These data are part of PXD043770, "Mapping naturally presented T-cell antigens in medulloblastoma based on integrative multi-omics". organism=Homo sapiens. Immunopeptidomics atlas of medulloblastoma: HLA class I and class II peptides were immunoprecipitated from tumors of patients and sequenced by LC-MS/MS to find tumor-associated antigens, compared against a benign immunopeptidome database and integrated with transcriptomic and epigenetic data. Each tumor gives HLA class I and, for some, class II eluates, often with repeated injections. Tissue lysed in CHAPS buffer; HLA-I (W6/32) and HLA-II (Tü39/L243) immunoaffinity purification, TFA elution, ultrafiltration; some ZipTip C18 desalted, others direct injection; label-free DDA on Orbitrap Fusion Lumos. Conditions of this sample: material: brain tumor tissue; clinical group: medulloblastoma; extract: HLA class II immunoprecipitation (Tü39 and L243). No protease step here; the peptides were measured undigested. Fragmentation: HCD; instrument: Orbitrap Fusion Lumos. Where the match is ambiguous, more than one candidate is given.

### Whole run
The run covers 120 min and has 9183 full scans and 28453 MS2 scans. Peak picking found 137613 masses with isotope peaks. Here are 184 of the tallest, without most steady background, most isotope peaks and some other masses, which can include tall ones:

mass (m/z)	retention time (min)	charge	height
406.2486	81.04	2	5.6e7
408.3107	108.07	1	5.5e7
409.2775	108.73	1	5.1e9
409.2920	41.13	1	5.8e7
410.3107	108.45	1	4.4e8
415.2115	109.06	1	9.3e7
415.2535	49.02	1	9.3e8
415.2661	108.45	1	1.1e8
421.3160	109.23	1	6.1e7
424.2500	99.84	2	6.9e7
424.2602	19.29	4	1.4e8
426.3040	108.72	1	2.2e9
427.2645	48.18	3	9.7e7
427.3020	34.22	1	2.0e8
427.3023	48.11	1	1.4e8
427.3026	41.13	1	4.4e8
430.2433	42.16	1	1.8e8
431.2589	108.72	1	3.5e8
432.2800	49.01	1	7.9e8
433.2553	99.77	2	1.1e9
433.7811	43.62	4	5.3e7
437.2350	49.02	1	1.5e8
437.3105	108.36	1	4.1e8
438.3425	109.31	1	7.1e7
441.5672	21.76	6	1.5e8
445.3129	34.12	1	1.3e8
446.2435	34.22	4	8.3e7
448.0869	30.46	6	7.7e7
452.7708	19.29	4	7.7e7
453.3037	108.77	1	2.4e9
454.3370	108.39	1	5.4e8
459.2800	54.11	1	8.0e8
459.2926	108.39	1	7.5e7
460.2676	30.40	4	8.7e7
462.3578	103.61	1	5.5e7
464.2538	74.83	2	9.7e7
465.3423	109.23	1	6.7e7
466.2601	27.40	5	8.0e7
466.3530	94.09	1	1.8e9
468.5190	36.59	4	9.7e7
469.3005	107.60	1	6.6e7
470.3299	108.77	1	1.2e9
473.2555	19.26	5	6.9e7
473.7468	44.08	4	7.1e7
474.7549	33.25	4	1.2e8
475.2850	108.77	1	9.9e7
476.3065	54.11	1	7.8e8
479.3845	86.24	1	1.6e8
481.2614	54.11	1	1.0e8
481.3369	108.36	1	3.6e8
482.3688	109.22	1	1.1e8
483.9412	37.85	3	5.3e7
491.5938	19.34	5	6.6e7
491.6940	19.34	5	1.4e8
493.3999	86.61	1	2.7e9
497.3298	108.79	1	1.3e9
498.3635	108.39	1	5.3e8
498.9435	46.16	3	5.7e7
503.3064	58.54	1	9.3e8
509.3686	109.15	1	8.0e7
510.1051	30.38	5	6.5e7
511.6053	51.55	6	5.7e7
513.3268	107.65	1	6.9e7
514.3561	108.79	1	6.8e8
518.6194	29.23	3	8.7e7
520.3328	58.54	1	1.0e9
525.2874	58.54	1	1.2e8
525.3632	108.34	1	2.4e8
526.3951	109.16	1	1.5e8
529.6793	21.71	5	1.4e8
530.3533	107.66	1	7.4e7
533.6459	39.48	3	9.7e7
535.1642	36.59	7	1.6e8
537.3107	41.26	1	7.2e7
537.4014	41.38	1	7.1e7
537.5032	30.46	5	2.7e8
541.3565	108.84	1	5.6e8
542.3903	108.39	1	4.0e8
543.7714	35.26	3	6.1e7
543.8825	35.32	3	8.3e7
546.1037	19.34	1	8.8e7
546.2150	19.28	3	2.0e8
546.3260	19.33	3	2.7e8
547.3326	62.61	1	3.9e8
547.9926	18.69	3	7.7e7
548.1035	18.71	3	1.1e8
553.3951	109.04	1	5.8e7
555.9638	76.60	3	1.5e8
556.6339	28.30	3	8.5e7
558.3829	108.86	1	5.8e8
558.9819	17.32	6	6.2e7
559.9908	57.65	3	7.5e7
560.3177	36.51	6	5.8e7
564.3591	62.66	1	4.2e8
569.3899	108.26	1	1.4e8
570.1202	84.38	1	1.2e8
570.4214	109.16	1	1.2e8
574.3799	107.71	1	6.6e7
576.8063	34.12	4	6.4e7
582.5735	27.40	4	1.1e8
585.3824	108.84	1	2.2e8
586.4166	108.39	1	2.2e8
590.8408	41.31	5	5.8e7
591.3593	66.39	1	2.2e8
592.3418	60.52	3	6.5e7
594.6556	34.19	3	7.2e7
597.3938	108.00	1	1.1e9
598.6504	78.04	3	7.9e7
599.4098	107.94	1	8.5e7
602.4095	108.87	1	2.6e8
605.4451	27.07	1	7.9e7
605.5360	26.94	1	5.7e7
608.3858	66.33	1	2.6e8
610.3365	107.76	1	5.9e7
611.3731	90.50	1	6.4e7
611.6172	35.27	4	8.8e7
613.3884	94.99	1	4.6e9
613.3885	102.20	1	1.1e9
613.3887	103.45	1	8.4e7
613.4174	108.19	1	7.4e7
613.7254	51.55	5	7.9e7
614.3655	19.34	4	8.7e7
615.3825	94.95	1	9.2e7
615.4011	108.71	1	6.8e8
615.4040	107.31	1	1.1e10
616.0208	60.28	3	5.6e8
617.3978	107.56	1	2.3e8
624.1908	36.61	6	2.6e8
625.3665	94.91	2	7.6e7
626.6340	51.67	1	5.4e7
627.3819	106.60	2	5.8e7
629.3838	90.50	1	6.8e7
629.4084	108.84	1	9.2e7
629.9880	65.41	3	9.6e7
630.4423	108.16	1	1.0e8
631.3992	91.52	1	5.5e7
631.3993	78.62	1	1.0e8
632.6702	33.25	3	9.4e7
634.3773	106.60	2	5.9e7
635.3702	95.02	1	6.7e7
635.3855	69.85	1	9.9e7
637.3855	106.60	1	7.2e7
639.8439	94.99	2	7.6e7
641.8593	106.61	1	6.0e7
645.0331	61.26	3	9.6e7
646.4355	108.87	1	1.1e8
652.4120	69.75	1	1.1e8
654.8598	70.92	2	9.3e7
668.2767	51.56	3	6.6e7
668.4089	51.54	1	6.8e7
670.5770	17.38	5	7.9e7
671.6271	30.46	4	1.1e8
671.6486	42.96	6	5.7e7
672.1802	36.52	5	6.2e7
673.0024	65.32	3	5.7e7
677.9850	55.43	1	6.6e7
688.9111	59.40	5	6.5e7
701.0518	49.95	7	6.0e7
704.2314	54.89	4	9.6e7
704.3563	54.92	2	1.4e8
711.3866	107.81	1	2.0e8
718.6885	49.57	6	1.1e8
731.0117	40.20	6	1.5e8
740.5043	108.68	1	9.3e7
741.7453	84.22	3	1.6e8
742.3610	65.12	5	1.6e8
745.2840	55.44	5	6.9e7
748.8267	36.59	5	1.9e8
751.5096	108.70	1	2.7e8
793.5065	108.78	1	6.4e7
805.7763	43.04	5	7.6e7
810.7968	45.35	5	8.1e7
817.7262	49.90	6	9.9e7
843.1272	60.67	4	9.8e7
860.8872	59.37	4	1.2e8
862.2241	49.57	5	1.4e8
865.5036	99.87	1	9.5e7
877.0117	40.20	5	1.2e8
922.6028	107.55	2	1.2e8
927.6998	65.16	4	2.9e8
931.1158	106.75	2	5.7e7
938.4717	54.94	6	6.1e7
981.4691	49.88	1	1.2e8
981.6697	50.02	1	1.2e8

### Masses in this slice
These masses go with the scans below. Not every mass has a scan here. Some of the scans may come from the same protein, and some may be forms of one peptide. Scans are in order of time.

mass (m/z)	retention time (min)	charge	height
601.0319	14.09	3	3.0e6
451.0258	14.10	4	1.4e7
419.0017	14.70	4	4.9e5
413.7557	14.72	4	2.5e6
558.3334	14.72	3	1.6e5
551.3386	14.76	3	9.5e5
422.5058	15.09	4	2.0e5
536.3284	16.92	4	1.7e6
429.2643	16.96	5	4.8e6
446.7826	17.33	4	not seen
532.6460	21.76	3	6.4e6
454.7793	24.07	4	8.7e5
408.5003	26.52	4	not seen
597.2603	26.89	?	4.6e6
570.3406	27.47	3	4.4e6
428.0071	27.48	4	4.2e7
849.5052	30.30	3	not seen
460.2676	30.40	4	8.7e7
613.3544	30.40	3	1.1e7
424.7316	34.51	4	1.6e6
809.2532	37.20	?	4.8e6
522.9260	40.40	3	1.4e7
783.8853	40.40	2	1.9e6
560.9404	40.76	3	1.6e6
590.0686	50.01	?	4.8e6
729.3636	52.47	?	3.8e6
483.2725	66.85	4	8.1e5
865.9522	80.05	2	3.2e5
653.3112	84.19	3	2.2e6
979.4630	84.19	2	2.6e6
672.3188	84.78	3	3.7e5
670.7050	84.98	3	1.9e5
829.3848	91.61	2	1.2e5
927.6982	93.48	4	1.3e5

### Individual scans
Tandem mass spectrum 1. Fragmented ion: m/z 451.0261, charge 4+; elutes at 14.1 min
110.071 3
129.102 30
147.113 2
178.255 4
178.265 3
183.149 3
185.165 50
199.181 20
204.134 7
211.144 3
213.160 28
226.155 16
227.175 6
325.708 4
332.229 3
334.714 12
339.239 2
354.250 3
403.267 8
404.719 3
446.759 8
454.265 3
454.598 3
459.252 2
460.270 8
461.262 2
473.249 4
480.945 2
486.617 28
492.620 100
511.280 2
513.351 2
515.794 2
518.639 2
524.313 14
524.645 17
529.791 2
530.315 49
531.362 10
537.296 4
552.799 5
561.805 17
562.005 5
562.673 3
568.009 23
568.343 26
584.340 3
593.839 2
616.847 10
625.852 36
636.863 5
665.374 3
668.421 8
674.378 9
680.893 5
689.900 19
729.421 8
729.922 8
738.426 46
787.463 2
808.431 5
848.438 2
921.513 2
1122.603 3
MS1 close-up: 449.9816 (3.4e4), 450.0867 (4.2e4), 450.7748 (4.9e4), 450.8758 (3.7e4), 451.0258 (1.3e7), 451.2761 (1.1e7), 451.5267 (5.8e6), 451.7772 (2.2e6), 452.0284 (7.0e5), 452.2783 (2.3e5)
Ions assigned:
y(1)+ 147.113
y(2)+ 204.134
y(3)+ 332.229
y(4)+ 403.267
y(5)+ 531.362
y(6)+ 668.421
y(6)++ 334.714
y(8)++ 446.759
y(9)++ 511.280
y(10)+ 1122.603
y(10)++ 561.805
y(11)++ 625.852
y(12)++ 689.900
y(12)+++ 460.270
y(13)++ 738.426
y(13)+++ 492.620
y(14)+++ 530.315
y(15)+++ 568.009
b(2)+ 213.160
y(1)-H2O+ 129.102
y(10)-H2O++ 552.799
y(11)-H2O++ 616.847
y(12)-H2O++ 680.893
y(13)-H2O++ 729.421
a(2)+ 185.165
internal-LP-CO 183.149
internal-LL-CO 199.181
internal-LP 211.144
internal-PK 226.155
internal-LL 227.175
internal-LPK 339.239
internal-PKK 354.250
internal-PKKTE 584.340
imm H 110.071
y(15)+++ isotope 568.343
y(13)-H2O++ isotope 729.922
Putative IDs:
- VLLPKKTESHHKAKGK (confidence 99%)
Source protein: Histone H2A type 1-B/E (H2AC4, P04908) (or a close relative)

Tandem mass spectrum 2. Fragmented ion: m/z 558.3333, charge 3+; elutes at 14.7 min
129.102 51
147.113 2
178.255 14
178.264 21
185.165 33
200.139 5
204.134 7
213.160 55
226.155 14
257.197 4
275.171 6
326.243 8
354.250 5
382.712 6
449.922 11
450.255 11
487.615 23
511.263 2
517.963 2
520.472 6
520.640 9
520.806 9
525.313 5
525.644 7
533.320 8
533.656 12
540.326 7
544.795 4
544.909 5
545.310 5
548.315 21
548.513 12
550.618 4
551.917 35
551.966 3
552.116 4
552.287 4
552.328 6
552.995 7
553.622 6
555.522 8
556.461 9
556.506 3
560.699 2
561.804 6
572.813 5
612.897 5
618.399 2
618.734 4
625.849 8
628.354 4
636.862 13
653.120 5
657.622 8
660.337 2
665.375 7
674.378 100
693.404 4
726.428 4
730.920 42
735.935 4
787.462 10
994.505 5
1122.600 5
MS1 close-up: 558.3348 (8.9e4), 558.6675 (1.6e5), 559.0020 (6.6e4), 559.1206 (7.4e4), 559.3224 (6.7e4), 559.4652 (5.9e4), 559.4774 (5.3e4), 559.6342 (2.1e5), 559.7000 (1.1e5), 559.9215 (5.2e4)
Against scan 1, the neutral mass is about 128.10 Da lighter. The peaks in common include that scan's b(2)+. Shifted by that mass, divided by the ion's charge: that scan's y(3)+ to 204.134 (y(2)+ here), y(4)+ to 275.171 (y(3)+ here), y(6)+ to 540.326 (y(5)+ here), y(8)++ to 382.712 (y(7)++ here), y(10)+ to 994.505 (y(9)+ here).
Ions assigned:
y(2)+ 204.134
y(3)+ 275.171
y(5)+ 540.326
y(7)++ 382.712
y(9)+ 994.505
y(10)+ 1122.600
y(10)++ 561.804
y(11)++ 625.849
y(12)++ 674.378
y(12)+++ 449.922
y(13)++ 730.920
y(13)+++ 487.615
y(14)++ 787.462
y(14)+++ 525.313
b(2)+ 213.160
b(3)+ 326.243
y(12)-H2O++ 665.375
b(13)-H2O++ 726.428
a(2)+ 185.165
prec-H2O+++ 552.328
internal-KA 200.139
internal-PK 226.155
internal-KK 257.197
internal-PKK 354.250
y(12)+++ isotope 450.255
y(14)+++ isotope 525.644
Putative IDs:
- VLLPKKTESHHKAKG (confidence 99%)
Source protein: Histone H2A type 1-B/E (H2AC4, P04908) (or a close relative)

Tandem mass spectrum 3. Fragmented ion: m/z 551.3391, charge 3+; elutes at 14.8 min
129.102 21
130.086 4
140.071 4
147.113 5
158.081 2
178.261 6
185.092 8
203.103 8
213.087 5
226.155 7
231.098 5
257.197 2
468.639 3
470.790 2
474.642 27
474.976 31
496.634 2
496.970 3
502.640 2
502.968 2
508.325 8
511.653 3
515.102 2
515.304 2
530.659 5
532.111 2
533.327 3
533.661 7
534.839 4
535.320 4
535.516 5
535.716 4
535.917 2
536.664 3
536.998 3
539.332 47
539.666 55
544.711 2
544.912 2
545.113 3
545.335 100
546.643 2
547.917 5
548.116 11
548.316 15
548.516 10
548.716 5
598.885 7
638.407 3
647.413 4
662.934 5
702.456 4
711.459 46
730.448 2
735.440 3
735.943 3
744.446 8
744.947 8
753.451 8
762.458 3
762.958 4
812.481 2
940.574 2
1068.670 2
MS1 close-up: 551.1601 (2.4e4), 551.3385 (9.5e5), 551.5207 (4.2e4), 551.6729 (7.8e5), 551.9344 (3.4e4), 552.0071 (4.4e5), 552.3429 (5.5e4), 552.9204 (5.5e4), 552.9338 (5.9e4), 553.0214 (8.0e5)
Ions assigned:
y(1)+ 147.113
y(6)+ 812.481
y(7)+ 940.574
y(7)++ 470.790
y(8)+ 1068.670
y(8)++ 534.839
y(9)++ 598.885
y(10)++ 662.934
y(11)++ 711.459
y(11)+++ 474.642
y(12)+++ 508.325
b(2)+ 231.098
b(12)++ 753.451
y(1)-H2O+ 129.102
y(1)-NH3+ 130.086
y(11)-H2O++ 702.456
b(2)-H2O+ 213.087
b(12)-H2O++ 744.446
a(2)+ 203.103
prec-H2O+++ 545.335
y(11)+++ isotope 474.976
b(12)-H2O++ isotope 744.947
Putative IDs:
- ETPKKKKKRFSFK (confidence 99%)
Source protein: Myristoylated alanine-rich C-kinase substrate (MARCKS, P29966)

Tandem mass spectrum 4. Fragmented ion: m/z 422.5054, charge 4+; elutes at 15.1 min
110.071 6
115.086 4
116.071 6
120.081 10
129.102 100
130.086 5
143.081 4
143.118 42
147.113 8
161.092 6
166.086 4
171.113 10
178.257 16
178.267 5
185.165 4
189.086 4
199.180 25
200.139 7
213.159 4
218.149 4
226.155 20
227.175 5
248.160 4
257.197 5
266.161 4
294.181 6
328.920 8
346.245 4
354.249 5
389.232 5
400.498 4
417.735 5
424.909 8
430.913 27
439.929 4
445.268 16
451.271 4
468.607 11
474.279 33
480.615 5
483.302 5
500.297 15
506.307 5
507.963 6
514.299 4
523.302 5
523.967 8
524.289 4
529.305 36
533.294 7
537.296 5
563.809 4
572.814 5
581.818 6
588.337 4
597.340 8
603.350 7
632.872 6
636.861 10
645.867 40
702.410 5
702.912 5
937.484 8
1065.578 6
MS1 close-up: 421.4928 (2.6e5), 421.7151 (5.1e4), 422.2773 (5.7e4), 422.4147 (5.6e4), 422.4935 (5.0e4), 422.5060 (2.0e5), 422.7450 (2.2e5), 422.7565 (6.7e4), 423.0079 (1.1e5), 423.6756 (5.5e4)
Ions assigned:
y(1)+ 147.113
y(2)+ 218.149
y(3)+ 346.245
y(4)+ 483.302
y(8)+ 937.484
y(9)+ 1065.578
y(9)++ 533.294
y(10)++ 597.340
y(11)++ 645.867
y(11)+++ 430.913
y(12)++ 702.410
y(12)+++ 468.607
y(13)+++ 506.307
b(2)+ 171.113
b(14)+++ 514.299
y(1)-H2O+ 129.102
y(1)-NH3+ 130.086
y(2)-H2O+ 200.139
y(9)-H2O++ 524.289
y(10)-H2O++ 588.337
y(11)-H2O++ 636.861
a(2)+ 143.118
internal-PKK 354.249
imm H 110.071
y(12)++ isotope 702.912
Putative IDs:
- AVLLPKKTESHHKAK (confidence 99%)
Source protein: Histone H2A type 1-B/E (H2AC4, P04908) (or a close relative)

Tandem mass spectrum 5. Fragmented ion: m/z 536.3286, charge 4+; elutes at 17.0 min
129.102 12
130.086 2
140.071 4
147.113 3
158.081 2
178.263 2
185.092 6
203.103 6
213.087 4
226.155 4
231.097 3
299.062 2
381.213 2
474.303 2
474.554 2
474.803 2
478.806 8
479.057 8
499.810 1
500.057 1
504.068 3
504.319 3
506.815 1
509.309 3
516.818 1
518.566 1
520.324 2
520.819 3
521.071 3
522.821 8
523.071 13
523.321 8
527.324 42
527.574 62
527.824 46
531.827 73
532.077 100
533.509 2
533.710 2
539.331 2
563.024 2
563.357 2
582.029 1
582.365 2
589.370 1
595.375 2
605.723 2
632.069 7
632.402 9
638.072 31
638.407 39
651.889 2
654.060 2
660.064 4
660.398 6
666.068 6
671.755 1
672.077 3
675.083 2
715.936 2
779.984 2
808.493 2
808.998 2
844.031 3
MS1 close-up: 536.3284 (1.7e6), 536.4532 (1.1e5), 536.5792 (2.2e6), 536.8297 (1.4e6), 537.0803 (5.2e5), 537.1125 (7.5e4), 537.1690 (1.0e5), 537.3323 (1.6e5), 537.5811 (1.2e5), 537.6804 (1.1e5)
Compared with scan 3, this peptide measures about 490.29 Da heavier. Recurring here: scan 3's b(2)+ and y(1)+. Moved by the same mass, divided by the ion's charge: scan 3's y(7)++ to 715.936 (y(11)++ here), y(8)++ to 779.984 (y(12)++ here), y(9)++ to 844.031 (y(13)++ here), y(11)+++ to 638.072 (y(15)+++ here), y(12)+++ to 671.755 (y(16)+++ here).
Ions assigned:
y(1)+ 147.113
y(3)+ 381.213
y(4)+ 509.309
y(10)++ 651.889
y(11)++ 715.936
y(12)++ 779.984
y(12)+++ 520.324
y(13)++ 844.031
y(13)+++ 563.024
y(14)+++ 605.723
y(15)+++ 638.072
y(15)++++ 478.806
y(16)+++ 671.755
y(16)++++ 504.068
b(2)+ 231.097
b(16)+++ 666.068
y(1)-H2O+ 129.102
y(1)-NH3+ 130.086
b(2)-H2O+ 213.087
b(13)-H2O++ 808.493
a(2)+ 203.103
prec-H2O++++ 531.827
prec-NH3++++ 532.077
internal-PK 226.155
y(15)++++ isotope 479.057
y(16)++++ isotope 504.319
y(13)+++ isotope 563.357
y(15)+++ isotope 638.407
b(13)-H2O++ isotope 808.998
Putative IDs:
- ETPKKKKKRFSFKKSFK (confidence 99%)
Source protein: Myristoylated alanine-rich C-kinase substrate (MARCKS, P29966)

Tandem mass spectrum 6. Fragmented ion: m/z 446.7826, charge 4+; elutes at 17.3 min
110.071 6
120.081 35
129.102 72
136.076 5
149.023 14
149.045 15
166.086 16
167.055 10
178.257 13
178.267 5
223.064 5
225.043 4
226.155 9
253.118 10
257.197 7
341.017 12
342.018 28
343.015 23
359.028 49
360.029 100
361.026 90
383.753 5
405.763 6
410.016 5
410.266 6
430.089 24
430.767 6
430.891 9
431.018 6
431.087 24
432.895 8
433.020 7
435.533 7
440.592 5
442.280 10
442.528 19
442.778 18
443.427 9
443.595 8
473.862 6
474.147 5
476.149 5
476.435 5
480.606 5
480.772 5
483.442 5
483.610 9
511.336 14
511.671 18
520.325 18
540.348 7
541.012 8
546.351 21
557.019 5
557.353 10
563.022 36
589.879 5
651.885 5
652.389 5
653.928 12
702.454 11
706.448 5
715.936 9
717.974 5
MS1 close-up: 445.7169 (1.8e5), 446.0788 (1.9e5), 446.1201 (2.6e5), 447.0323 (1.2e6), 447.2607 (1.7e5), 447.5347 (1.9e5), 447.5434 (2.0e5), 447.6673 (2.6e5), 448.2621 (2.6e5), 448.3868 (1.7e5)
Ions assigned:
y(1)+ 166.086
y(2)+ 253.118
y(10)++ 651.885
y(11)++ 715.936
y(12)+++ 520.325
y(13)+++ 563.022
b(2)+ 226.155
b(11)++ 702.454
b(12)+++ 511.336
b(13)+++ 540.348
prec-H2O++++ 442.280
prec-NH3++++ 442.528
imm F 120.081
prec-NH3++++ isotope 442.778
b(12)+++ isotope 511.671
y(10)++ isotope 652.389
Putative IDs:
- PKKKKKRFSFKKSF (confidence 99%)
Source protein: Myristoylated alanine-rich C-kinase substrate (MARCKS, P29966)

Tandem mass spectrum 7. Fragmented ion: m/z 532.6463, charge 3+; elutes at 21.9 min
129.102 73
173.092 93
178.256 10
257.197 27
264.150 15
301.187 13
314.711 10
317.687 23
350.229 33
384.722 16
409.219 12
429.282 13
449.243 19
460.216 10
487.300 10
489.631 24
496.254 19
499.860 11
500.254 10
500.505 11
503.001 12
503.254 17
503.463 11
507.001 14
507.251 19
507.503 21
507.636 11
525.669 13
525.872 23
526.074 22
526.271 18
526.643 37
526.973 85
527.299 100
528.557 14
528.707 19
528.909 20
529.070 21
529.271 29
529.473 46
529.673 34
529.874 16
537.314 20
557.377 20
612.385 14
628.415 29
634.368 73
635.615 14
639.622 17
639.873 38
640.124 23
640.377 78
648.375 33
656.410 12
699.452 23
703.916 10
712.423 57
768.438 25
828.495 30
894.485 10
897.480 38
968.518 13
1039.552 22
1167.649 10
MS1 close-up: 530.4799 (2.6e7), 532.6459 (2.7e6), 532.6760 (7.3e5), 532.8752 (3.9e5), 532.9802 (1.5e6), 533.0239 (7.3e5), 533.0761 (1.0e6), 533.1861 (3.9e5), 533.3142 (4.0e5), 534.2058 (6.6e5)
Ions assigned:
y(2)+ 173.092
y(3)+ 301.187
y(4)+ 429.282
y(5)+ 557.377
y(6)+ 628.415
y(6)++ 314.711
y(7)+ 699.452
y(7)++ 350.229
y(8)+ 828.495
y(13)+++ 489.631
b(4)+ 527.299
b(4)++ 264.150
b(5)+ 640.377
b(6)+ 768.438
b(6)++ 384.722
b(7)+ 897.480
b(7)++ 449.243
b(8)+ 968.518
b(9)+ 1039.552
b(10)+ 1167.649
b(11)++ 648.375
b(12)++ 712.423
b(12)-NH3++ 703.916
a(5)+ 612.385
prec-H2O+++ 526.643
prec-NH3+++ 526.973
internal-KK 257.197
Putative IDs:
- ERIQIQEAAKKKPG (confidence 99%)
Source protein: Testican-2 (SPOCK2, Q92563)

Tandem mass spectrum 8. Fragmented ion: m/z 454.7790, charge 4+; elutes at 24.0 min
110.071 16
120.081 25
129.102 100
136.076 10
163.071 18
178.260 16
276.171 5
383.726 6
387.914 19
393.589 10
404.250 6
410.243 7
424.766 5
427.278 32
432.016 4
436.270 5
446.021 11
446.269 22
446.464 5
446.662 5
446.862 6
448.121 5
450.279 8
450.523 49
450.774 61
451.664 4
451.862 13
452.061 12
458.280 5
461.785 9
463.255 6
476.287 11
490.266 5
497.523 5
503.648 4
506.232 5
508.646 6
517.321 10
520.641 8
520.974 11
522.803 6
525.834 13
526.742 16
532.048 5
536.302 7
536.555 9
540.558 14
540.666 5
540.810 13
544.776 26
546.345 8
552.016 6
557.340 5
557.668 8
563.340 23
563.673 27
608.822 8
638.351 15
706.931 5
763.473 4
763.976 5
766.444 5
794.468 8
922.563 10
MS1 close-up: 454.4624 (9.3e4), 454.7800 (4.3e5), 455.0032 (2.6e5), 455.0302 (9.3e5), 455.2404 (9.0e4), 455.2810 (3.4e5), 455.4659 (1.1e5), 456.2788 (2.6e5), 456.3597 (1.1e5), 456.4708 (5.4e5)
Ions assigned:
y(2)+ 163.071
y(4)+ 404.250
y(6)+ 638.351
y(7)+ 766.444
y(7)++ 383.726
y(13)+++ 520.641
y(14)+++ 563.340
b(2)++ 129.102
b(7)+ 922.563
b(7)++ 461.785
b(8)++ 525.834
b(9)+++ 393.589
b(11)++ 706.931
b(13)+++ 552.016
b(8)-NH3++ 517.321
prec-H2O++++ 450.279
prec-NH3++++ 450.523
internal-SFKL 476.287
imm F 120.081
prec-NH3++++ isotope 450.774
y(13)+++ isotope 520.974
y(14)+++ isotope 563.673
Putative IDs:
- KKKRFSFKKSFKLSG (confidence 99%)
Source protein: Myristoylated alanine-rich C-kinase substrate (MARCKS, P29966)

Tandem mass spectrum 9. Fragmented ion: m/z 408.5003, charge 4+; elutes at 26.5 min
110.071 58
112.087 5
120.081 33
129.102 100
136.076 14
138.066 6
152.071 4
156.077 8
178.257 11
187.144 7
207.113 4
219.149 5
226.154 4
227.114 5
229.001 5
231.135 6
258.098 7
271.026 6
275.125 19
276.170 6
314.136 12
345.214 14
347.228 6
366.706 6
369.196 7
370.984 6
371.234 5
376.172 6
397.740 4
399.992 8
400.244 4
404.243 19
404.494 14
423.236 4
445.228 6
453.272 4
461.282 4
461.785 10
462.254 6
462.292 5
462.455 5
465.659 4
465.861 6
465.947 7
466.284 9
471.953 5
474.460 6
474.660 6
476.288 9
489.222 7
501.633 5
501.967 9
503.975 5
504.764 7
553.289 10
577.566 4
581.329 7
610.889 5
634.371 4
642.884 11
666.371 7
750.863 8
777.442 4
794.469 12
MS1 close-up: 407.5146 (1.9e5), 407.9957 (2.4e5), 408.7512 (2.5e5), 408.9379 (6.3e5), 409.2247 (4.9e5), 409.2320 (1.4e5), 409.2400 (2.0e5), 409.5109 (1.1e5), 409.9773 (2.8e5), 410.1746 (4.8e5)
Relative to scan 8, this peptide measures about 185.11 Da lighter. Shared peaks include that scan's b(2)++. Moved by the same mass, divided by the ion's charge: that scan's y(7)+ to 581.329 (y(5)+ here), y(14)+++ to 501.633 (y(12)+++ here).
Ions assigned:
y(3)+ 347.228
y(5)+ 581.329
y(12)+++ 501.633
b(2)++ 129.102
b(6)+ 794.469
b(6)++ 397.740
b(7)++ 461.785
b(10)++ 642.884
y(4)-H2O+ 476.288
b(6)-NH3+ 777.442
b(7)-NH3++ 453.272
b(10)-NH3++ 634.371
prec-NH3++++ 404.243
imm R-NH3 112.087
imm F 120.081
prec-NH3++++ isotope 404.494
y(12)+++ isotope 501.967
Putative IDs:
- KKRFSFKKSFKLS (confidence 99%)
Source protein: Myristoylated alanine-rich C-kinase substrate (MARCKS, P29966)

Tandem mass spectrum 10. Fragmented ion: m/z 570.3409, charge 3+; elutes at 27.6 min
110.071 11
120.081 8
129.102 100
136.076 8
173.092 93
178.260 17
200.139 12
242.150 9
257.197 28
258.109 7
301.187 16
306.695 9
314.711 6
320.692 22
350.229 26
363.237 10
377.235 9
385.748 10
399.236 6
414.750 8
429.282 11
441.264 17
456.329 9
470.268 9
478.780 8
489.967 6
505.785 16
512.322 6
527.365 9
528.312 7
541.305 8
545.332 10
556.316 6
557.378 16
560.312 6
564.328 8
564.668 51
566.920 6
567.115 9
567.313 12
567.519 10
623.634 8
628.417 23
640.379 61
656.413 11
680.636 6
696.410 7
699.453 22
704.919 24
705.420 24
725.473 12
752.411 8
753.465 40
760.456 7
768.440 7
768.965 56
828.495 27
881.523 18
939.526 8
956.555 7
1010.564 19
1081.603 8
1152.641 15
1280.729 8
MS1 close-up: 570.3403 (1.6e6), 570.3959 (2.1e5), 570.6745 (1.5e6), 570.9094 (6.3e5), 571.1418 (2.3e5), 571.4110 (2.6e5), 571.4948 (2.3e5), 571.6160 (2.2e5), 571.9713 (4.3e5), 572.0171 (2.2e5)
Against scan 7, the neutral mass is about 113.08 Da heavier. Recurring here: scan 7's y(3)+, y(4)+, y(5)+, y(6)+, y(6)++, y(7)+, y(7)++ and y(8)+. Moved by the same mass, divided by the ion's charge: scan 7's b(4)+ to 640.379 (b(5)+ here), b(4)++ to 320.692 (b(5)++ here), b(5)+ to 753.465 (b(6)+ here), b(6)+ to 881.523 (b(7)+ here), b(6)++ to 441.264 (b(7)++ here).
Ions assigned:
y(2)+ 173.092
y(3)+ 301.187
y(4)+ 429.282
y(5)+ 557.378
y(6)+ 628.417
y(6)++ 314.711
y(7)+ 699.453
y(7)++ 350.229
y(8)+ 828.495
y(8)++ 414.750
y(9)+ 956.555
y(9)++ 478.780
b(3)+ 399.236
b(4)+ 512.322
b(5)+ 640.379
b(5)++ 320.692
b(6)+ 753.465
b(6)++ 377.235
b(7)+ 881.523
b(7)++ 441.264
b(8)+ 1010.564
b(8)++ 505.785
b(9)+ 1081.603
b(9)++ 541.305
b(10)+ 1152.641
b(11)+ 1280.729
b(12)++ 704.919
b(13)++ 768.965
y(9)-NH3+ 939.526
y(9)-NH3++ 470.268
b(12)-NH3++ 696.410
b(13)-NH3++ 760.456
a(6)+ 725.473
prec-NH3+++ 564.668
internal-AK 200.139
internal-IQ 242.150
internal-KK 257.197
internal-QE 258.109
internal-AKKK 456.329
b(12)++ isotope 705.420
Putative IDs:
- LERIQIQEAAKKKPG (confidence 99%)
Source protein: Testican-2 (SPOCK2, Q92563)

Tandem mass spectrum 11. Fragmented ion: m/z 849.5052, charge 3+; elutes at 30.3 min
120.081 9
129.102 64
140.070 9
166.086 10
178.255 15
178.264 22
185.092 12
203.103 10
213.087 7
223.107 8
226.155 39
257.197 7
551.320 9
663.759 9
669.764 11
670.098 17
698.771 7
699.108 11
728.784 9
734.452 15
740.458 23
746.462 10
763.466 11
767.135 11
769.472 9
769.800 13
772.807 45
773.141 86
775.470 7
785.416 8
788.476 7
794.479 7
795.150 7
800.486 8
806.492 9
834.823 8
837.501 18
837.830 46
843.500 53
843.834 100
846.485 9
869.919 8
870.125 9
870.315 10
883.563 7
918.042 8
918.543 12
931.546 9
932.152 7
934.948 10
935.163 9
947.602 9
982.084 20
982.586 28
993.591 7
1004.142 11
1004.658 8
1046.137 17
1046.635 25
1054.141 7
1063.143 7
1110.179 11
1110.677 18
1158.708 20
Against scan 5, the neutral mass is about 404.21 Da heavier. Shifted by that mass, divided by the ion's charge: that scan's y(1)+ to 551.320 (y(5)+ here), y(3)+ to 785.416 (y(7)+ here), y(11)++ to 918.042 (y(15)++ here), y(12)++ to 982.084 (y(16)++ here), y(13)++ to 1046.137 (y(17)++ here).
Ions assigned:
y(1)+ 166.086
y(2)+ 223.107
y(5)+ 551.320
y(7)+ 785.416
y(15)++ 918.042
y(16)++ 982.084
y(17)++ 1046.137
y(18)++ 1110.179
y(18)+++ 740.458
y(19)++ 1158.708
y(19)+++ 772.807
y(20)+++ 806.492
b(2)-H2O+ 213.087
b(17)-NH3++ 1054.141
b(18)-NH3++ 1110.677
a(2)+ 203.103
prec-H2O+++ 843.500
prec-NH3+++ 843.834
imm F 120.081
y(19)+++ isotope 773.141
y(15)++ isotope 918.543
y(16)++ isotope 982.586
y(17)++ isotope 1046.635
Putative IDs:
- ETPKKKKKRFSFKKSFKLSGF (confidence 90%)
Source protein: Myristoylated alanine-rich C-kinase substrate (MARCKS, P29966)

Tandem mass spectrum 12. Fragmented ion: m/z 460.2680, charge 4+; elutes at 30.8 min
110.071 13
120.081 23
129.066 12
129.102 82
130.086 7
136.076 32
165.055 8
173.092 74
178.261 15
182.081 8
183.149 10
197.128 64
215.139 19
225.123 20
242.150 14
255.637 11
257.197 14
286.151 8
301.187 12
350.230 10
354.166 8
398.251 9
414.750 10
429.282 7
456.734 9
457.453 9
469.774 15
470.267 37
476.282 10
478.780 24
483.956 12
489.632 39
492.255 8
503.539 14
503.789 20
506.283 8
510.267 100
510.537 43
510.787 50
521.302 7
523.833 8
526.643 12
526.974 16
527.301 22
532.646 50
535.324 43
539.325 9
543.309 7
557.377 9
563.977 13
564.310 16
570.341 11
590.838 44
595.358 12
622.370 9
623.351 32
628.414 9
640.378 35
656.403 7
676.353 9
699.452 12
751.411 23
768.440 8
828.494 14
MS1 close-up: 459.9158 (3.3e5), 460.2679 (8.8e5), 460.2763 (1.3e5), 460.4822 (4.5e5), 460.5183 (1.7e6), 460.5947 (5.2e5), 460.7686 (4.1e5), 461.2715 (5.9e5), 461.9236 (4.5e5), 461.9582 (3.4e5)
Against scan 10, this peptide measures about 129.04 Da heavier. Shared peaks include that scan's y(4)+, y(5)+, y(6)+, y(7)+, y(7)++, y(8)+, y(8)++ and y(9)++.
Ions assigned:
y(2)+ 173.092
y(3)+ 301.187
y(4)+ 429.282
y(5)+ 557.377
y(6)+ 628.414
y(7)+ 699.452
y(7)++ 350.230
y(8)+ 828.494
y(8)++ 414.750
y(9)++ 478.780
y(10)++ 535.324
y(13)+++ 489.632
y(14)+++ 532.646
y(15)+++ 570.341
y(9)-H2O++ 469.774
y(9)-NH3++ 470.267
y(11)-NH3++ 590.838
b(2)-H2O+ 225.123
b(3)-H2O+ 354.166
b(4)-H2O+ 510.267
b(4)-H2O++ 255.637
b(5)-H2O+ 623.351
b(6)-H2O+ 751.411
a(2)+ 215.139
internal-IQ 242.150
internal-KK 257.197
internal-ER 286.151
internal-RIQ 398.251
Putative IDs:
- ELERIQIQEAAKKKPG (confidence 99%)
Source protein: Testican-2 (SPOCK2, Q92563)

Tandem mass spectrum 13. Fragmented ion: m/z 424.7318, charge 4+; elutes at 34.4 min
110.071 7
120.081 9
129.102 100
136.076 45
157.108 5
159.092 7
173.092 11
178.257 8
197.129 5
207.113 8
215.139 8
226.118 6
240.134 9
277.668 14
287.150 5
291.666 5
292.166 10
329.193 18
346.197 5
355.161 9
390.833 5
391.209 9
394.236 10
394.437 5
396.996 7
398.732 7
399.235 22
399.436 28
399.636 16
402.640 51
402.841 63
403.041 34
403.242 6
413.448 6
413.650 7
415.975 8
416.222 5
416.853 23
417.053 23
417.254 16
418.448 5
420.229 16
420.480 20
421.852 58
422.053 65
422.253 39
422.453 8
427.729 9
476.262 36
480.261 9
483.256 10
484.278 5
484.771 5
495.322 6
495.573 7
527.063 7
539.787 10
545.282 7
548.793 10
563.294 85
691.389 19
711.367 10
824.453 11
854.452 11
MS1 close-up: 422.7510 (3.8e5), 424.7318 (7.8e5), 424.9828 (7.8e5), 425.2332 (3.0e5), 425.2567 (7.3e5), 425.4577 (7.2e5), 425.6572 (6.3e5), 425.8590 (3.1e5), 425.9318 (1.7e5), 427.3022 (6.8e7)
Ions assigned:
y(2)+ 173.092
y(3)+ 329.193
y(4)+ 476.262
y(5)+ 563.294
y(6)+ 691.389
y(6)++ 346.197
y(7)+ 854.452
y(7)++ 427.729
y(9)++ 548.793
y(12)+++ 480.261
y(5)-H2O+ 545.282
y(9)-H2O++ 539.787
b(2)-H2O+ 240.134
b(3)-H2O+ 355.161
b(4)-H2O+ 483.256
b(5)-H2O++ 291.666
b(6)-H2O+ 711.367
b(7)-H2O+ 824.453
prec-H2O++++ 420.229
prec-NH3++++ 420.480
internal-SFR 391.209
imm F 120.081
imm Y 136.076
Putative IDs:
- EKDKVEIYKSFRPG (confidence 99%)
Source protein: Exosome complex component CSL4 (EXOSC1, Q9Y3B2)

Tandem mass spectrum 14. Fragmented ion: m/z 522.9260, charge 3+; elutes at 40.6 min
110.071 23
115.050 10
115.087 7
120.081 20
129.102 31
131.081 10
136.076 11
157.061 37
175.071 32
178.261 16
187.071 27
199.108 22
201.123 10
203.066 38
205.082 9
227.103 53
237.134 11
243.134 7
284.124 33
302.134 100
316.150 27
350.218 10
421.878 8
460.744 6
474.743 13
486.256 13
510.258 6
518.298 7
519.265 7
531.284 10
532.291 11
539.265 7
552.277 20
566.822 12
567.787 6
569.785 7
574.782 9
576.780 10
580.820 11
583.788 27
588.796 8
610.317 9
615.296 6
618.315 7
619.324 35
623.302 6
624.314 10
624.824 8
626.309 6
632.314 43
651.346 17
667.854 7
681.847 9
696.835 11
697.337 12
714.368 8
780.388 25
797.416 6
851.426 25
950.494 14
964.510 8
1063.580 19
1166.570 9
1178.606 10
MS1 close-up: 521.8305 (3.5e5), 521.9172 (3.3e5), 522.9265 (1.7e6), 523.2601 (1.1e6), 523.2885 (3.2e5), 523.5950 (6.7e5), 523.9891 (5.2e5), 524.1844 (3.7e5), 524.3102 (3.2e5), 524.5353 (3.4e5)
Ions assigned:
y(2)+ 205.082
y(3)+ 302.134
y(10)++ 576.780
y(11)++ 626.309
b(2)+ 203.066
b(3)+ 316.150
b(5)+ 552.277
b(6)+ 651.346
b(7)+ 780.388
b(9)++ 519.265
b(10)+ 1166.570
b(10)++ 583.788
b(12)++ 681.847
y(2)-H2O+ 187.071
y(3)-H2O+ 284.124
b(9)-H2O++ 510.258
b(10)-H2O++ 574.782
b(11)-H2O++ 624.314
a(2)+ 175.071
internal-PE-CO 199.108
internal-PE 227.103
internal-VH 237.134
internal-IVH 350.218
internal-VEKE 486.256
imm H 110.071
Putative IDs:
- SDIVHVEKEEVPEG (confidence 99%)
Source protein: Bcl-2-like protein 13 (BCL2L13, Q9BXK5)

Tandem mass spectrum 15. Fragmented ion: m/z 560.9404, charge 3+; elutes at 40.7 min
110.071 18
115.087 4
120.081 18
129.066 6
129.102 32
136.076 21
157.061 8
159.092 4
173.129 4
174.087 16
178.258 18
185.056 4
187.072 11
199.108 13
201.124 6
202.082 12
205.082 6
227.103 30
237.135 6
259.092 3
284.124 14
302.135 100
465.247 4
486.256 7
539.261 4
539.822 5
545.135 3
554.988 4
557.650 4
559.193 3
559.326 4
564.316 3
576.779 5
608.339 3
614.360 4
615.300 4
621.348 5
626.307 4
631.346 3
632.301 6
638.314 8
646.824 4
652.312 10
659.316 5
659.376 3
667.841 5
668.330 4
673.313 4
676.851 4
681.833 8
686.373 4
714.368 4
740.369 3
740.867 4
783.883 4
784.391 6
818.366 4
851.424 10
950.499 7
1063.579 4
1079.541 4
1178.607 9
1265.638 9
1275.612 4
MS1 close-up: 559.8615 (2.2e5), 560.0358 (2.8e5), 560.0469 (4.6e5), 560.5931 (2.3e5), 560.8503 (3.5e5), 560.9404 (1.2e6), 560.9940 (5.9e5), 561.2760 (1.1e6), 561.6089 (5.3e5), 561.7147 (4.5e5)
Against scan 14, the neutral mass is about 114.04 Da heavier. Recurring here: that scan's y(2)+, y(3)+, y(10)++ and y(11)++.
Ions assigned:
y(2)+ 205.082
y(3)+ 302.135
y(10)++ 576.779
y(11)++ 626.307
y(13)++ 740.369
y(14)++ 783.883
b(2)+ 202.082
y(2)-H2O+ 187.072
y(3)-H2O+ 284.124
b(2)-NH3+ 185.056
b(11)-NH3++ 632.301
b(12)-NH3++ 681.833
a(2)+ 174.087
internal-DIVH 465.247
internal-VEKE 486.256
imm H 110.071
y(13)++ isotope 740.867
y(14)++ isotope 784.391
Putative IDs:
- NSDIVHVEKEEVPEG (confidence 90%)
Source protein: Bcl-2-like protein 13 (BCL2L13, Q9BXK5)

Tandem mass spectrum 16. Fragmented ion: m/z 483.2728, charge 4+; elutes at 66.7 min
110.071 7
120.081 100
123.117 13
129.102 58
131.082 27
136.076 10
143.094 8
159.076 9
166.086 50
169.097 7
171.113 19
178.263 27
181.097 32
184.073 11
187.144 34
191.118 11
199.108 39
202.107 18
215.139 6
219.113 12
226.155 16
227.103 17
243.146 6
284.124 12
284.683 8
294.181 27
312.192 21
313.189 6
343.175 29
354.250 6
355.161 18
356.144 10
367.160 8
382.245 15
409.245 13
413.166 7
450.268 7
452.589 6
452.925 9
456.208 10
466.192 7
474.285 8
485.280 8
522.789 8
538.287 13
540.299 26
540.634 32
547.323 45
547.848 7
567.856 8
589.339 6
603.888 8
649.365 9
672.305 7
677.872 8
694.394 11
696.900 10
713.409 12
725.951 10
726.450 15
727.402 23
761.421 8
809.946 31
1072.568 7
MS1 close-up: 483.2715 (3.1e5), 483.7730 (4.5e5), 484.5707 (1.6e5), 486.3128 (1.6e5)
Ions assigned:
y(1)+ 166.086
y(4)+ 450.268
y(5)+ 547.323
y(6)+ 694.394
y(10)++ 567.856
y(12)++ 696.900
y(13)++ 761.421
y(14)++ 809.946
y(14)+++ 540.299
b(2)+ 199.108
b(3)+ 312.192
b(4)+ 409.245
b(5)+ 538.287
b(2)-H2O+ 181.097
b(3)-H2O+ 294.181
a(2)+ 171.113
internal-TI-CO 187.144
internal-TI 215.139
internal-PK 226.155
internal-PE 227.103
internal-PEE 356.144
internal-PKGV 382.245
imm F 120.081
y(14)+++ isotope 540.634
Putative IDs:
- PTIPEEEAKKLFPKGVF (confidence 99%)
Source protein: Peroxiredoxin-6 (PRDX6, P30041)

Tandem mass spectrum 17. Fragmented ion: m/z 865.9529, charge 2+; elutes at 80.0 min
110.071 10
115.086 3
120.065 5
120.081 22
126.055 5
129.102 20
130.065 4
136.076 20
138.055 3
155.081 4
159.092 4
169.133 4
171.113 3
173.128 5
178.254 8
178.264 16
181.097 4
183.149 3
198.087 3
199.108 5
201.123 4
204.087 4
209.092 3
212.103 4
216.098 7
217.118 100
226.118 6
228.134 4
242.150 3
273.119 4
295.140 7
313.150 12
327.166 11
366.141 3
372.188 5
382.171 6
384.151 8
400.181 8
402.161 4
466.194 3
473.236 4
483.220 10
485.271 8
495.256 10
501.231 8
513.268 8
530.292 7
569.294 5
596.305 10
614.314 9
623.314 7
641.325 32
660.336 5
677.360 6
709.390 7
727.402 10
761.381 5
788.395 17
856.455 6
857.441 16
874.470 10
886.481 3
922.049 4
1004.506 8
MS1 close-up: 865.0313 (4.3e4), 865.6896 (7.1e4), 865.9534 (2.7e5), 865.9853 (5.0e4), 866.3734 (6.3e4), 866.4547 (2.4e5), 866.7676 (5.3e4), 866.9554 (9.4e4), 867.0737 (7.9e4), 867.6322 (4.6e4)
Ions assigned:
y(1)+ 120.065
y(2)+ 217.118
y(8)+ 857.441
y(9)+ 1004.506
b(4)+ 402.161
b(5)+ 501.231
b(6)+ 614.314
b(7)+ 727.402
b(8)+ 874.470
y(2)-H2O+ 199.108
y(3)-H2O+ 327.166
b(4)-H2O+ 384.151
b(5)-H2O+ 483.220
b(6)-H2O+ 596.305
b(7)-H2O+ 709.390
b(8)-H2O+ 856.455
a(5)+ 473.236
internal-SL-CO 173.128
internal-SQ-H2O 198.087
internal-SL 201.123
internal-SQ 216.098
internal-QP 226.118
internal-QV 228.134
internal-LQ 242.150
internal-GSQ 273.119
internal-PSQ-H2O 295.140
internal-PSQ 313.150
internal-GSQV 372.188
internal-PSQS 400.181
internal-PSQSL 513.268
internal-PSQSLQ 641.325
imm F 120.081
Putative IDs:
- EGSQVLLFPSQSLQPT (confidence 90%)
Source protein: Roundabout homolog 3 (ROBO3, Q96MS0)

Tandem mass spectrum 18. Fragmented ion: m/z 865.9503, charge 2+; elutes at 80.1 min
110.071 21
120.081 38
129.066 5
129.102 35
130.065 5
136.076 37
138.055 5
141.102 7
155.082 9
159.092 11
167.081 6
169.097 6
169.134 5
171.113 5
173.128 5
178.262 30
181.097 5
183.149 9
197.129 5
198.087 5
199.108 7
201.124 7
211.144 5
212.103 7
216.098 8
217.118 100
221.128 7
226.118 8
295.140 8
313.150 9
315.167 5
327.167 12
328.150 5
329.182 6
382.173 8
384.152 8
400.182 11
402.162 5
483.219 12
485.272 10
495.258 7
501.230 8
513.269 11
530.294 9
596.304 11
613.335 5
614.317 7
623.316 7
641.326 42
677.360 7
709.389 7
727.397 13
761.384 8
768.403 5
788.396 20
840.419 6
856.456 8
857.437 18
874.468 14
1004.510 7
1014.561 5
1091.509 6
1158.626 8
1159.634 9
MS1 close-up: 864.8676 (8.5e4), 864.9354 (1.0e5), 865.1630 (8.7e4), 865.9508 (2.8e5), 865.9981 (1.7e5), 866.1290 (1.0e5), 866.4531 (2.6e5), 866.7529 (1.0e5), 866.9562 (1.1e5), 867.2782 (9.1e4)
Same precursor as scan 17 and at about the same time. Recurring here: scan 17's b(4)+, b(5)+, b(6)+, b(7)+, b(8)+, y(2)+, y(8)+ and y(9)+.
Ions assigned:
y(2)+ 217.118
y(8)+ 857.437
y(9)+ 1004.510
b(4)+ 402.162
b(5)+ 501.230
b(6)+ 614.317
b(7)+ 727.397
b(8)+ 874.468
y(2)-H2O+ 199.108
y(3)-H2O+ 327.167
y(3)-NH3+ 328.150
b(4)-H2O+ 384.152
b(5)-H2O+ 483.219
b(6)-H2O+ 596.304
b(7)-H2O+ 709.389
b(8)-H2O+ 856.456
internal-PSQ-H2O 295.140
internal-PSQ 313.150
internal-SQV 315.167
internal-QSL 329.182
internal-PSQS 400.182
internal-PSQSL 513.269
internal-PSQSLQ 641.326
imm F 120.081
Putative IDs:
- EGSQVLLFPSQSLQPT (confidence 90%)
Source protein: Roundabout homolog 3 (ROBO3, Q96MS0)

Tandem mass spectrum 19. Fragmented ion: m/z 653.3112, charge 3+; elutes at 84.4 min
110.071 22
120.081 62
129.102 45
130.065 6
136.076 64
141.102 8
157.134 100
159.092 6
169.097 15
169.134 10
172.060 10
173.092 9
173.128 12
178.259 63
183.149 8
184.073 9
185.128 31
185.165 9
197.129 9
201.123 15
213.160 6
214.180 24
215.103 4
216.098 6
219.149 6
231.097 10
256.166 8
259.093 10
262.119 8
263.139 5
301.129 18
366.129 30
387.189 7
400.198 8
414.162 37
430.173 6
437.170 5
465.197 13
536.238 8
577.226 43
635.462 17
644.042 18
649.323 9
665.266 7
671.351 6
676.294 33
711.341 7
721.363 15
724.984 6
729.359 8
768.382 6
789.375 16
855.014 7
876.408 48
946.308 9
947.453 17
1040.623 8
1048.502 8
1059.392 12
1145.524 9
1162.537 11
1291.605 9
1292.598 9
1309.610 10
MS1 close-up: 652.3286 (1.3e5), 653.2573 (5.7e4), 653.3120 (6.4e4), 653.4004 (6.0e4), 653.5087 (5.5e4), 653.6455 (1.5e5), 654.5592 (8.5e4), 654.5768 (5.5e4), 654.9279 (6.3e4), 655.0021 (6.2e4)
Ions assigned:
y(3)+ 414.162
y(4)+ 577.226
y(5)+ 676.294
y(6)+ 789.375
y(7)+ 876.408
y(8)+ 947.453
y(9)+ 1048.502
y(10)+ 1162.537
y(11)+ 1309.610
b(2)+ 185.128
b(4)+ 387.189
b(6)+ 649.323
y(2)-H2O+ 259.093
y(10)-NH3+ 1145.524
y(11)-H2O+ 1291.605
y(11)-NH3+ 1292.598
a(2)+ 157.134
internal-TA 173.092
internal-IS-CO 173.128
internal-LV-CO 185.165
internal-IS 201.123
internal-LV 213.160
internal-NT 216.098
internal-FN 262.119
internal-YV 263.139
internal-YH 301.129
internal-SDY 366.129
internal-VYH 400.198
internal-YHE 430.173
internal-SDYV 465.197
imm H 110.071
imm F 120.081
imm Y 136.076
Putative IDs:
- AISDYVFNTASLVYHEE (confidence 99%)
Source protein: Lipopolysaccharide-binding protein (LBP, P18428)

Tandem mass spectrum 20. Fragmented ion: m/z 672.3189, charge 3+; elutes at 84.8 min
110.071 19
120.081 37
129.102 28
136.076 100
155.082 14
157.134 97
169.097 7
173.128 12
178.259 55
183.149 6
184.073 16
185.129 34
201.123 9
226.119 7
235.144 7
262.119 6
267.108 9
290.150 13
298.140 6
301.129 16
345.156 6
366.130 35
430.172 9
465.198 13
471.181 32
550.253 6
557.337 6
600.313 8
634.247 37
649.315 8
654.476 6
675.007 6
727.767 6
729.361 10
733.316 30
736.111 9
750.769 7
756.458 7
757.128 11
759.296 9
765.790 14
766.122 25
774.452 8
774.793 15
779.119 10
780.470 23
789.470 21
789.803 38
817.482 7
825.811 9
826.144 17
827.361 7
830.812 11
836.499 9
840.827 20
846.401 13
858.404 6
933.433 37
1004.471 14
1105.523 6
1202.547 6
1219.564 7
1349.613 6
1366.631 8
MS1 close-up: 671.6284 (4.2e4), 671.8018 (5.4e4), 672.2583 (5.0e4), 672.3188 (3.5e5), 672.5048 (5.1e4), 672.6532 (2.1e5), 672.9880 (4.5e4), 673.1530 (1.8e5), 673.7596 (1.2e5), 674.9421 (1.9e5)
Compared with scan 19, this peptide measures about 57.02 Da heavier. The peaks in common include that scan's b(2)+ and b(6)+. Moved by the same mass: that scan's y(3)+ to 471.181 (y(4)+ here), y(4)+ to 634.247 (y(5)+ here), y(5)+ to 733.316 (y(6)+ here), y(6)+ to 846.401 (y(7)+ here), y(7)+ to 933.433 (y(8)+ here).
Ions assigned:
y(4)+ 471.181
y(5)+ 634.247
y(6)+ 733.316
y(7)+ 846.401
y(8)+ 933.433
y(9)+ 1004.471
y(10)+ 1105.523
y(11)+ 1219.564
y(12)+ 1366.631
b(2)+ 185.129
b(5)+ 550.253
b(6)+ 649.315
y(12)-NH3+ 1349.613
a(2)+ 157.134
internal-IS-CO 173.128
internal-IS 201.123
internal-FN 262.119
internal-HE 267.108
internal-YH 301.129
internal-SDY 366.130
internal-YHE 430.172
internal-SDYV 465.198
imm H 110.071
imm F 120.081
imm Y 136.076
Putative IDs:
- AISDYVFNTASLVYHEEG (confidence 99%)
Source protein: Lipopolysaccharide-binding protein (LBP, P18428)

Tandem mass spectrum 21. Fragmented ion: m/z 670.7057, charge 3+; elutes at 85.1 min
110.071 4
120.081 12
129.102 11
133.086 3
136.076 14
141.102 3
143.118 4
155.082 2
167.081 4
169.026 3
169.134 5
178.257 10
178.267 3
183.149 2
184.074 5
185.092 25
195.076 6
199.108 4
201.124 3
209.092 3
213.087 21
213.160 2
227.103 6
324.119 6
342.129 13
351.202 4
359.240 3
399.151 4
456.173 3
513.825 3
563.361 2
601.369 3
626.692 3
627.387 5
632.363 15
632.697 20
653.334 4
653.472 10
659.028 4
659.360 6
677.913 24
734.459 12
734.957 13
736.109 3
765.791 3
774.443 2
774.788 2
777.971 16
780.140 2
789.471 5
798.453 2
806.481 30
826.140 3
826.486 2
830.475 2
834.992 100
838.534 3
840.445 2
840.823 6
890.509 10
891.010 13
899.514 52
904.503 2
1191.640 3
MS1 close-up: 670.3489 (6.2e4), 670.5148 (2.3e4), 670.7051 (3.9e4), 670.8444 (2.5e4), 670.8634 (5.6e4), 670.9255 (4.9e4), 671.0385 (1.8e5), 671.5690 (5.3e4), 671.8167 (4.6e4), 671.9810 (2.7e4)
Ions assigned:
y(3)+ 359.240
y(5)+ 601.369
y(9)++ 513.825
y(10)++ 563.361
y(11)++ 627.387
y(12)++ 677.913
y(13)++ 734.459
y(14)++ 777.971
y(15)++ 806.481
y(16)++ 834.992
y(17)++ 899.514
y(18)+++ 632.363
b(2)+ 213.087
b(3)+ 342.129
b(4)+ 399.151
b(5)+ 456.173
y(16)-NH3++ 826.486
y(17)-H2O++ 890.509
b(2)-H2O+ 195.076
b(3)-H2O+ 324.119
a(2)+ 185.092
internal-PE-CO 199.108
internal-SI 201.124
internal-PE-H2O 209.092
internal-VI 213.160
internal-PE 227.103
y(18)+++ isotope 632.697
y(13)++ isotope 734.957
y(17)-H2O++ isotope 891.010
Putative IDs:
- DPEGGSITQVARVVIERIA (confidence 99%)
Source protein: Spondin-1 (SPON1, Q9HCB6)

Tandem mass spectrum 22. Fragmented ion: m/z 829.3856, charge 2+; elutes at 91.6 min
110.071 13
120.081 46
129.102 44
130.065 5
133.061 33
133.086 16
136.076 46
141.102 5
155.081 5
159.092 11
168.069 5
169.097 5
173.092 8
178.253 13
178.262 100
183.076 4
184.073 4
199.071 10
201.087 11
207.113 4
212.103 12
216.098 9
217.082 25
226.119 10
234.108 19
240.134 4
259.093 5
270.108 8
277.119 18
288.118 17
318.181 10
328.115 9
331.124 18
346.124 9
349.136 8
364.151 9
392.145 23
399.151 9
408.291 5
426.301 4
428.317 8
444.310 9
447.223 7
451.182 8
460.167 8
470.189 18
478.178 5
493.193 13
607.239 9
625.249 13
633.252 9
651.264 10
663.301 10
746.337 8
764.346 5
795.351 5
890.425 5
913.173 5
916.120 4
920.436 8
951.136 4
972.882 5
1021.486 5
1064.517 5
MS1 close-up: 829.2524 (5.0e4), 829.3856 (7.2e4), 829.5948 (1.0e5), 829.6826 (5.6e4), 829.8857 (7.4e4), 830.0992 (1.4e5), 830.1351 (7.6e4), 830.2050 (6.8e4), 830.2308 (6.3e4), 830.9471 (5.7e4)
Ions assigned:
y(1)+ 133.061
y(2)+ 234.108
y(3)+ 349.136
y(4)+ 478.178
y(5)+ 625.249
y(7)+ 795.351
b(2)+ 201.087
b(3)+ 288.118
b(6)+ 651.264
b(7)+ 764.346
b(9)+ 920.436
y(2)-H2O+ 216.098
y(2)-NH3+ 217.082
y(3)-H2O+ 331.124
y(4)-H2O+ 460.167
y(5)-H2O+ 607.239
b(2)-H2O+ 183.076
b(3)-H2O+ 270.108
b(4)-H2O+ 399.151
b(5)-H2O+ 470.189
b(6)-H2O+ 633.252
b(7)-H2O+ 746.337
a(2)+ 173.092
internal-FE 277.119
internal-GLF 318.181
internal-EDT-H2O 328.115
internal-EDT 346.124
internal-EAY 364.151
internal-FED 392.145
internal-GLFE 447.223
internal-SEAY 451.182
internal-FEDT 493.193
imm F 120.081
imm Y 136.076
Putative IDs:
- EASEAYLVGLFEDTN (confidence 99%)
Source protein: Histone H3.3 (H3-3A, P84243) (or a close relative)

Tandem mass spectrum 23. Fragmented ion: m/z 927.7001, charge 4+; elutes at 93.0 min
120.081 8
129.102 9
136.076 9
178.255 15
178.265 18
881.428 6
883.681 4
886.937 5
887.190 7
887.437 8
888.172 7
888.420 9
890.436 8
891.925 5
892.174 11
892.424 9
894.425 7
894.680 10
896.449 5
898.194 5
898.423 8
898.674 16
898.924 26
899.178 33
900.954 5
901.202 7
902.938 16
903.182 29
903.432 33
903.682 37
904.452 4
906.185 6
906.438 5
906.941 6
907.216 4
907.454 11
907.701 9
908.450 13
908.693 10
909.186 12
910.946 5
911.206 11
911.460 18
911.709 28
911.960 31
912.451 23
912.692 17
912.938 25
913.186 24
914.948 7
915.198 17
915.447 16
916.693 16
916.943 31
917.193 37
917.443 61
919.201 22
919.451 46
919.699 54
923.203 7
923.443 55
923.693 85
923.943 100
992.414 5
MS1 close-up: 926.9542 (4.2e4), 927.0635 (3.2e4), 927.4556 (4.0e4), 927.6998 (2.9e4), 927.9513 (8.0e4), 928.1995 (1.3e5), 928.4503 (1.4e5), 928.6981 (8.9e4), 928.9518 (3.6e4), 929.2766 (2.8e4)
Ions assigned: nothing assigned
Putative IDs: unknown

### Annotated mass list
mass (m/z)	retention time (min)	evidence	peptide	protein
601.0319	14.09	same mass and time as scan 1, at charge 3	VLLPKKTESHHKAKGK	H2AC4 (or a close relative)
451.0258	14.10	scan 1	VLLPKKTESHHKAKGK	H2AC4 (or a close relative)
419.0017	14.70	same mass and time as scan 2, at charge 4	VLLPKKTESHHKAKG	H2AC4 (or a close relative)
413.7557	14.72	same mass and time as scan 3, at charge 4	ETPKKKKKRFSFK	MARCKS
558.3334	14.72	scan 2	VLLPKKTESHHKAKG	H2AC4 (or a close relative)
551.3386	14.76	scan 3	ETPKKKKKRFSFK	MARCKS
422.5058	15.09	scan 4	AVLLPKKTESHHKAK	H2AC4 (or a close relative)
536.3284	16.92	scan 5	ETPKKKKKRFSFKKSFK	MARCKS
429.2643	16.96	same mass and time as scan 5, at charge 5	ETPKKKKKRFSFKKSFK	MARCKS
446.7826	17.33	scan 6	PKKKKKRFSFKKSF	MARCKS
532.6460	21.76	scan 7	ERIQIQEAAKKKPG	SPOCK2
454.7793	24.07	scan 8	KKKRFSFKKSFKLSG	MARCKS
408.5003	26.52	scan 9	KKRFSFKKSFKLS	MARCKS
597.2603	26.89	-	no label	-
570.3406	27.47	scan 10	LERIQIQEAAKKKPG	SPOCK2
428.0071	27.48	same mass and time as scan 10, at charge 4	LERIQIQEAAKKKPG	SPOCK2
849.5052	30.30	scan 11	ETPKKKKKRFSFKKSFKLSGF	MARCKS
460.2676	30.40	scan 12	ELERIQIQEAAKKKPG	SPOCK2
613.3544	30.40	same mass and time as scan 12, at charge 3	ELERIQIQEAAKKKPG	SPOCK2
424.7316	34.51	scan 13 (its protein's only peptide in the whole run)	EKDKVEIYKSFRPG	EXOSC1 (rests on one peptide)
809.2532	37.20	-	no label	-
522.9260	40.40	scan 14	SDIVHVEKEEVPEG	BCL2L13
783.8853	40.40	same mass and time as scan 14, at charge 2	SDIVHVEKEEVPEG	BCL2L13
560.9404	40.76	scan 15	NSDIVHVEKEEVPEG	BCL2L13
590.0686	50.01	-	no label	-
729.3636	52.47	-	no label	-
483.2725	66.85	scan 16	PTIPEEEAKKLFPKGVF	PRDX6
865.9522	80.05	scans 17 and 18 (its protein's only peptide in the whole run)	EGSQVLLFPSQSLQPT	ROBO3 (rests on one peptide)
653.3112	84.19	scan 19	AISDYVFNTASLVYHEE	LBP
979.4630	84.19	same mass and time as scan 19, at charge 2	AISDYVFNTASLVYHEE	LBP
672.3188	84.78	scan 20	AISDYVFNTASLVYHEEG	LBP
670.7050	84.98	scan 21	DPEGGSITQVARVVIERIA	SPON1
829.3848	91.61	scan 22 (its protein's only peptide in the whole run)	EASEAYLVGLFEDTN	H3-3A (or a close relative) (rests on one peptide)
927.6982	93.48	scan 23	no label	-

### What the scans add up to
- Scans 1, 2 and 4: 3 peptides of Histone H2A type 1-B/E (H2AC4, P04908). These scans cover residues 114-130 of its 130 residues. Each could also come from a close relative.
- Scans 3, 5, 6, 8, 9 and 11: 6 peptides of Myristoylated alanine-rich C-kinase substrate (MARCKS, P29966). These scans cover residues 149-169 of its 332 residues.
- Scans 7, 10 and 12: 3 peptides of Testican-2 (SPOCK2, Q92563). These scans cover residues 316-331 of its 424 residues.
- Scans 14 and 15: 2 peptides of Bcl-2-like protein 13 (BCL2L13, Q9BXK5). These scans cover residues 304-318 of its 485 residues.
- Scans 19 and 20: 2 peptides of Lipopolysaccharide-binding protein (LBP, P18428). These scans cover residues 280-297 of its 481 residues.